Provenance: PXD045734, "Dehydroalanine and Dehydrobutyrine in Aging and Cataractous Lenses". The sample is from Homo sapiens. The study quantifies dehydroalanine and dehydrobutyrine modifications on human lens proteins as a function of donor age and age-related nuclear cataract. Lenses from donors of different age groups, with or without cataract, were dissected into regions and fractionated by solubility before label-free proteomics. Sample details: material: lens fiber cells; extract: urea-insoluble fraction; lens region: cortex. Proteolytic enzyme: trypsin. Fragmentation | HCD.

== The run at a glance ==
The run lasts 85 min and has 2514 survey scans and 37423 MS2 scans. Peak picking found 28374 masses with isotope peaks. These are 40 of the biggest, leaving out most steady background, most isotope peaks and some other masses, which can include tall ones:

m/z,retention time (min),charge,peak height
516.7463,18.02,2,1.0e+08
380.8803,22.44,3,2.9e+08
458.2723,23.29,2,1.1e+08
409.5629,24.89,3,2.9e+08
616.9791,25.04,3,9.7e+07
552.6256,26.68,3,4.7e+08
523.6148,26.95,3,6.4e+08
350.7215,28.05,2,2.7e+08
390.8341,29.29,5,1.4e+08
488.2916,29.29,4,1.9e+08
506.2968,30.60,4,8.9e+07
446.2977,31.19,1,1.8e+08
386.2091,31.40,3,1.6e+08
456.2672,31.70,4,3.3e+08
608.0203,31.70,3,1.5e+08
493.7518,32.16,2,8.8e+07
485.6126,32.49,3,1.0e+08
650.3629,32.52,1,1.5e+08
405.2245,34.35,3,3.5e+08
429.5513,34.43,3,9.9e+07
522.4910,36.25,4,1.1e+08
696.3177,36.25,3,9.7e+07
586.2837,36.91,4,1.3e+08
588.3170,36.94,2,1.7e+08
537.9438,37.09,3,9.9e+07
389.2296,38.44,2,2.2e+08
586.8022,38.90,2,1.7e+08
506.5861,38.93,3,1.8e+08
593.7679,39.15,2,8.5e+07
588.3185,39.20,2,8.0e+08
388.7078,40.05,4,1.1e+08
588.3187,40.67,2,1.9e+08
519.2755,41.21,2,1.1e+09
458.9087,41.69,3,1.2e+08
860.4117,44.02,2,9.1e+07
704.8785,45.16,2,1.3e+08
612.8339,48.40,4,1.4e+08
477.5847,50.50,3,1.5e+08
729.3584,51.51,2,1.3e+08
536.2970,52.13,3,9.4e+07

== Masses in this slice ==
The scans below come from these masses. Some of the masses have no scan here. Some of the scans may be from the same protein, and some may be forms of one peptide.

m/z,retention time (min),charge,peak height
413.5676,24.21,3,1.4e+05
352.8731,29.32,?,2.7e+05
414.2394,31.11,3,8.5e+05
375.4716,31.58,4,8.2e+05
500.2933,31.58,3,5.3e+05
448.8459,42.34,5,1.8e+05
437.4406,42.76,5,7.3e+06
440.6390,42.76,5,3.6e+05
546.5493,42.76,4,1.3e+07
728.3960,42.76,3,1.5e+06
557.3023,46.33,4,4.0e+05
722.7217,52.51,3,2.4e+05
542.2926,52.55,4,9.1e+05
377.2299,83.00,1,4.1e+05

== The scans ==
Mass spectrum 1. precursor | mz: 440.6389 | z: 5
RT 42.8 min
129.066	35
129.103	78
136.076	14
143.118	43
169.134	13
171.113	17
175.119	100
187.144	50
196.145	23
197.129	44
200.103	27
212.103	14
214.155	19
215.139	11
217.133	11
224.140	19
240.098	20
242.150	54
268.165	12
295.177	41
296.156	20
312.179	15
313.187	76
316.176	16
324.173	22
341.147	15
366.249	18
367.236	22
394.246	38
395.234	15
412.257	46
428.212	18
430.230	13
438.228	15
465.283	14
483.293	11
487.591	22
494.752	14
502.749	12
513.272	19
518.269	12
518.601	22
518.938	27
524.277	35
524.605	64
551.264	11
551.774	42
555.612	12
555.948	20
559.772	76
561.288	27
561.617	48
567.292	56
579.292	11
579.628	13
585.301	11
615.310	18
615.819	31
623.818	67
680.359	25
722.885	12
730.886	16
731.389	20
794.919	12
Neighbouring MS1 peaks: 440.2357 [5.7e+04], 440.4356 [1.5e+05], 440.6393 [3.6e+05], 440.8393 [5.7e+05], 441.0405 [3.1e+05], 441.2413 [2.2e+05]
Possible identities:
- QLAVAQQTLKNELDRYH[+15.9949]R - 30%
Assigned peaks: 136.076 Y immonium | 143.118 AV-CO internal | 171.113 AV internal | 175.119 y1 | 187.144 TL-CO internal | 197.129 TL-H2O internal | 200.103 AQ internal | 214.155 a2 | 215.139 TL internal | 224.140 b2-H2O | 242.150 b2 | 295.177 b3-H2O | 313.187 b3 | 324.173 y4(2+) | 394.246 b4-H2O | 412.257 b4 | 438.228 y6(2+) | 465.283 b5-H2O | 483.293 b5 | 487.591 y11(3+) | 502.749 y7(2+) | 559.772 y8(2+) | 615.310 y9-NH3(2+) | 623.818 y9(2+) | 680.359 y10(2+) | 730.886 y11(2+) | 731.389 y11(2+) M+1 | 794.919 y12(2+)

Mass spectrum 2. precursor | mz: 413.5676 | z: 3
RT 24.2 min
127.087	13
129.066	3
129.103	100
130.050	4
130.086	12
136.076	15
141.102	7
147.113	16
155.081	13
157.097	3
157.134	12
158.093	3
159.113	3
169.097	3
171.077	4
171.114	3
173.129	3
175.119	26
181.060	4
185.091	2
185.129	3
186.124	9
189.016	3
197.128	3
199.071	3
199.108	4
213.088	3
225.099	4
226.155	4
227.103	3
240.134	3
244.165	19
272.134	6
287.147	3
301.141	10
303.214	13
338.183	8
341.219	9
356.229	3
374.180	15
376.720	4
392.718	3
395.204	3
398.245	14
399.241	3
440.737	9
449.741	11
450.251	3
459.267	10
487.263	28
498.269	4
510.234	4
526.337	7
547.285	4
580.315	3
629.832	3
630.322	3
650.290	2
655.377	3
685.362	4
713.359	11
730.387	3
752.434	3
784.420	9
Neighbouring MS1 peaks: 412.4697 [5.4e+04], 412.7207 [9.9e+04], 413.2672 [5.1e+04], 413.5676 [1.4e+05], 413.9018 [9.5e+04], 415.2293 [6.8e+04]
Possible identities:
- [+43.0058]-SRSLPEKGPPK - 85%
Assigned peaks: 129.103 y1-H2O | 130.086 y1-NH3 | 147.113 y1 | 171.114 y3(2+) | 226.155 y2-H2O | 244.165 y2 | 287.147 b2 | 341.219 y3 | 374.180 b3 | 376.720 y7(2+) | 398.245 y4 | 440.737 b8-H2O(2+) | 449.741 b8(2+) | 459.267 a4 | 487.263 b4 | 498.269 b9(2+) | 526.337 y5 | 655.377 y6 | 685.362 a6 | 713.359 b6 | 752.434 y7

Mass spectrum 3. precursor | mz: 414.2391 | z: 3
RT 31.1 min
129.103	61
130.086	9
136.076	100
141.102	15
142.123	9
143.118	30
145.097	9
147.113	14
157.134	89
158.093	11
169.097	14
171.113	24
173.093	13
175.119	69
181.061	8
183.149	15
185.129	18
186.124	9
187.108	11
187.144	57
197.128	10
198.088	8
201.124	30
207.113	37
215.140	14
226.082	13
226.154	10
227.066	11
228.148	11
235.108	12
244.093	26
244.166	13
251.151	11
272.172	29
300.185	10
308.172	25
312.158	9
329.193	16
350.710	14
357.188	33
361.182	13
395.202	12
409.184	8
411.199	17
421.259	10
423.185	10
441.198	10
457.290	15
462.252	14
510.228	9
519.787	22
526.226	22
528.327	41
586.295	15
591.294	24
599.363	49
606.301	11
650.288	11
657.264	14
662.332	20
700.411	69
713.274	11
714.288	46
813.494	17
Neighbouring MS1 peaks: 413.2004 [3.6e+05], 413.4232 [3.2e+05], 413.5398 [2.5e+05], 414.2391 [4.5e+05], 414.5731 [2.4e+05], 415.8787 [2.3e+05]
Possible identities:
- ALQDITAAK[+57.0215]PR - 75%
Assigned peaks: 157.134 a2 | 158.093 y1-NH3 | 175.119 y1 | 185.129 b2 | 272.172 y2 | 300.185 y5(2+) | 350.710 y6(2+) | 457.290 y3 | 519.787 y9-H2O(2+) | 528.327 y4 | 599.363 y5 | 700.411 y6 | 813.494 y7

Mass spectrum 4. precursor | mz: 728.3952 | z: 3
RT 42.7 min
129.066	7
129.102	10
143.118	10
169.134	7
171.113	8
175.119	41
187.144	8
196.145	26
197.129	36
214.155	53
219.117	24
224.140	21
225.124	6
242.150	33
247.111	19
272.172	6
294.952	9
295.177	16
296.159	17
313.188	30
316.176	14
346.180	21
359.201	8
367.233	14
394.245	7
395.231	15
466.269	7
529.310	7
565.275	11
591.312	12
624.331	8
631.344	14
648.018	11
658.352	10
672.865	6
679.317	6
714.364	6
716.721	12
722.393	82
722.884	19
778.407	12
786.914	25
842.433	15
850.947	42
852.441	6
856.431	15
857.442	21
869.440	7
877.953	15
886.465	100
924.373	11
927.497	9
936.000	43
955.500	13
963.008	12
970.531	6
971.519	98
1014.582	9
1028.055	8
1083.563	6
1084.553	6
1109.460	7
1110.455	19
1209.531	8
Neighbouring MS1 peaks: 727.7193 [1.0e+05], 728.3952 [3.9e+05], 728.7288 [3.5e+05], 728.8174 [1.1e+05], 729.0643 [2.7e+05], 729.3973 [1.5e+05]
Possible identities:
- QLAVAQQTLKNELDRYHR - 99%
Assigned peaks: 143.118 AV-CO internal | 171.113 AV internal | 175.119 y1 | 214.155 a2 | 224.140 b2-H2O | 225.124 b2-NH3 | 242.150 b2 | 295.177 b3-H2O | 296.159 b3-NH3 | 313.188 b3 | 316.176 y4(2+) | 394.245 b4-H2O | 395.231 b4-NH3 | 466.269 b5-NH3 | 624.331 y15(3+) | 631.344 y4 | 648.018 y16(3+) | 722.393 parent-H2O(3+) | 722.884 y11(2+) | 778.407 y12-NH3(2+) | 786.914 y12(2+) | 842.433 y6-NH3 | 850.947 y13(2+) | 877.953 y14-NH3(2+) | 886.465 y14(2+) | 927.497 b16-H2O(2+) | 936.000 y15(2+) | 963.008 y16-NH3(2+) | 971.519 y16(2+) | 1028.055 y17(2+)

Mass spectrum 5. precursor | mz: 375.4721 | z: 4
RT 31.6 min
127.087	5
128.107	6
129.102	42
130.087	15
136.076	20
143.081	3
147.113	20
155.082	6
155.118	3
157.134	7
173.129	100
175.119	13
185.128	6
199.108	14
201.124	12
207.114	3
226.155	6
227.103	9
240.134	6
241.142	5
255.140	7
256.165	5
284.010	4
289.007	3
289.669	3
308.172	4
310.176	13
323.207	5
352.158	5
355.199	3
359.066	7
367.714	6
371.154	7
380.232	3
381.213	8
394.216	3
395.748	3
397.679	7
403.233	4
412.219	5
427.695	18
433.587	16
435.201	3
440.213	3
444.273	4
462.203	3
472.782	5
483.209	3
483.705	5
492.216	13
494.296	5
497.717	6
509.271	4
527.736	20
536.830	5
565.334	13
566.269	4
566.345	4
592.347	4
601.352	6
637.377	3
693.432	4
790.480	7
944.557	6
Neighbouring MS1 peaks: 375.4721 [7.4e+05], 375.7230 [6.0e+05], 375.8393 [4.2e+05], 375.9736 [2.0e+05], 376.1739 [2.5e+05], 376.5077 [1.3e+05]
Possible identities:
- SLPEKGPPKALAYK - 99%
Assigned peaks: 127.087 GP-CO internal | 129.102 y1-H2O | 130.087 y1-NH3 | 136.076 Y immonium | 147.113 y1 | 155.082 GP internal | 157.134 AL-CO internal | 173.129 a2 | 185.128 AL internal | 199.108 PE-CO internal | 201.124 b2 | 226.155 PK internal | 227.103 PE internal | 256.165 ALA internal | 310.176 y2 | 323.207 PPK internal | 355.199 b7(2+) | 380.232 KGPP internal | 381.213 y3 | 395.748 y7(2+) | 412.219 PEKG internal | 433.587 y12(3+) | 444.273 y8(2+) | 472.782 y9(2+) | 494.296 y4 | 509.271 PEKGP internal | 536.830 y10(2+) | 565.334 y5 | 592.347 y11-H2O(2+) | 601.352 y11(2+) | 693.432 y6 | 790.480 y7 | 944.557 y9

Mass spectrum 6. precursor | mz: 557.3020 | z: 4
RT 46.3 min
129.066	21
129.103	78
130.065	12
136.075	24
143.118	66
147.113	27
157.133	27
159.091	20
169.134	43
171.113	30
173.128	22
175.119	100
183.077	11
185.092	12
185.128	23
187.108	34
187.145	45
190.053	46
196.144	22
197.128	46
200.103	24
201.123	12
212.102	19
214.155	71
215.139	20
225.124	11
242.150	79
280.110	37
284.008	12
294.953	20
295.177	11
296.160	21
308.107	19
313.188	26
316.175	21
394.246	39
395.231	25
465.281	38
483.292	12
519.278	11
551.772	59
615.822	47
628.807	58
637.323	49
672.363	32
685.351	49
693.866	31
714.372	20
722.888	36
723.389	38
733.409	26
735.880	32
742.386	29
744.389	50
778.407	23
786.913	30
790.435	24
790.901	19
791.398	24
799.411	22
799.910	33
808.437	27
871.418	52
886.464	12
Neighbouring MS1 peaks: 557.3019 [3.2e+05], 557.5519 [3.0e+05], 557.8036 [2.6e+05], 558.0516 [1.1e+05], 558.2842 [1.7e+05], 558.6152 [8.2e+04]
Possible identities: no confident match

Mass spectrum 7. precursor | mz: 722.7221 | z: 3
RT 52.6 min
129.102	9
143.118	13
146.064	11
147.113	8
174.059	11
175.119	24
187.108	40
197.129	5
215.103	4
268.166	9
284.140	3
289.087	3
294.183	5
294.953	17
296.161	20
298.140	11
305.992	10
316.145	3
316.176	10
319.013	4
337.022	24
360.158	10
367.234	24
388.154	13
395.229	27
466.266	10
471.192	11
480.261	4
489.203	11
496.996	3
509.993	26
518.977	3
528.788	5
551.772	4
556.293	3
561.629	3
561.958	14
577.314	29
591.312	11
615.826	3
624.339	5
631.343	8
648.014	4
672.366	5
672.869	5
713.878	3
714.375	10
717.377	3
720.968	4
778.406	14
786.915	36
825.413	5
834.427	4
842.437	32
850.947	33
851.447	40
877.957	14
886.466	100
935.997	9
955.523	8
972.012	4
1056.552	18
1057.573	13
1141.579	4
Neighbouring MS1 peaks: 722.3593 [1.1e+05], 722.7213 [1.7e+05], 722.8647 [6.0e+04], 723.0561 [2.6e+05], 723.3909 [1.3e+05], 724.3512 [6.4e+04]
Compared with scan 4, the neutral mass is about 17.02 Da lighter. The peaks in common include that scan's y4, y4(2+), y12(2+), y13(2+), y14(2+), y15(2+), y15(3+) and y16(3+). Shifted by that mass: that scan's b3 to 296.161.
Possible identities:
- [-17.0265]-QLAVAQQTLKNELDRYHR - 99%
Assigned peaks: 175.119 y1 | 197.129 a2 | 268.166 a3 | 296.161 b3 | 316.176 y4(2+) | 367.234 a4 | 395.229 b4 | 466.266 b5 | 551.772 y8(2+) | 615.826 y9(2+) | 624.339 y15(3+) | 631.343 y4 | 648.014 y16(3+) | 672.366 y10(2+) | 672.869 y10(2+) M+1 | 713.878 y11-H2O(2+) | 714.375 y11-NH3(2+) | 778.406 y12-NH3(2+) | 786.915 y12(2+) | 842.437 y6-NH3 | 850.947 y13(2+) | 851.447 y13(2+) M+1 | 877.957 y14-NH3(2+) | 886.466 y14(2+) | 935.997 y15(2+)

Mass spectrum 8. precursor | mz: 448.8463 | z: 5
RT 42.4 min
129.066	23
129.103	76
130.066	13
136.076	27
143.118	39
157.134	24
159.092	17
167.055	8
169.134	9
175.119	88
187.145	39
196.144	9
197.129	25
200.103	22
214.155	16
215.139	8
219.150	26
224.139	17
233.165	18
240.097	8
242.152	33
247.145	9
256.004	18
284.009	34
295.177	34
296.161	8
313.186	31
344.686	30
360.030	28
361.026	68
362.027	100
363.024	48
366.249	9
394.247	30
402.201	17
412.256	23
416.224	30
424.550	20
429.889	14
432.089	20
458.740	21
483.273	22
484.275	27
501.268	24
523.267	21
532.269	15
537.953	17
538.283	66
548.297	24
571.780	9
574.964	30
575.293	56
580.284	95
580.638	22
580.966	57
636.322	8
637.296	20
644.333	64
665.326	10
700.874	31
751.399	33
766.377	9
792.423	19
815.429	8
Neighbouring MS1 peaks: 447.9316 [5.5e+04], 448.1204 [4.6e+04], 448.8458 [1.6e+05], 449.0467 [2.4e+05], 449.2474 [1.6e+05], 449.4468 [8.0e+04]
Against scan 4, the neutral mass is about 57.03 Da heavier. Recurring here: that scan's b2, b3 and y1. Moved by the same mass, divided by the ion's charge: scan 4's y4(2+) to 344.686, y11(2+) to 751.399, y12(2+) to 815.429.
Possible identities:
- QLAVAQQTLKNELDRYH[+57.0215]R - 70%
Assigned peaks: 136.076 Y immonium | 175.119 y1 | 214.155 a2 | 224.139 b2-H2O | 242.152 b2 | 295.177 b3-H2O | 296.161 b3-NH3 | 313.186 b3 | 344.686 y4(2+) | 394.247 b4-H2O | 402.201 y5(2+) | 412.256 b4 | 429.889 y9(3+) | 458.740 y6(2+) | 501.268 y11(3+) | 523.267 y7(2+) | 580.284 y8(2+) | 644.333 y9(2+) | 700.874 y10(2+) | 751.399 y11(2+) | 815.429 y12(2+)

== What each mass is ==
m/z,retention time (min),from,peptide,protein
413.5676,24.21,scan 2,[+43.0058]-SRSLPEKGPPK,BFSP1
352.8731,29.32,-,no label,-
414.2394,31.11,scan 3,ALQDITAAK[+57.0215]PR (uncertain),"BFSP1, if the peptide is right"
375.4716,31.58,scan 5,SLPEKGPPKALAYK,BFSP1
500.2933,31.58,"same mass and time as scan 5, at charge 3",SLPEKGPPKALAYK,BFSP1
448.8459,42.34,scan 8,QLAVAQQTLKNELDRYH[+57.0215]R (uncertain),"BFSP1, if the peptide is right"
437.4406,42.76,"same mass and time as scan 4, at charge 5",QLAVAQQTLKNELDRYHR,BFSP1
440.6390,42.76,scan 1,QLAVAQQTLKNELDRYH[+15.9949]R (only a guess),"BFSP1, if the peptide is right"
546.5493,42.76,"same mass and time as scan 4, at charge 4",QLAVAQQTLKNELDRYHR,BFSP1
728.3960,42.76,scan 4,QLAVAQQTLKNELDRYHR,BFSP1
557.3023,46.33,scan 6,no label,-
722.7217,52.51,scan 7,[-17.0265]-QLAVAQQTLKNELDRYHR,BFSP1
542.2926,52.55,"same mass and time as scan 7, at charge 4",[-17.0265]-QLAVAQQTLKNELDRYHR,BFSP1
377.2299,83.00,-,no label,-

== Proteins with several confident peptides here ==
- Scans 2, 4, 5 and 7: 3 peptides of Filensin (BFSP1, Q12934). These scans cover residues 294-311 and 605-620 of its 665 residues. Scans 1, 3 and 8 may belong here too.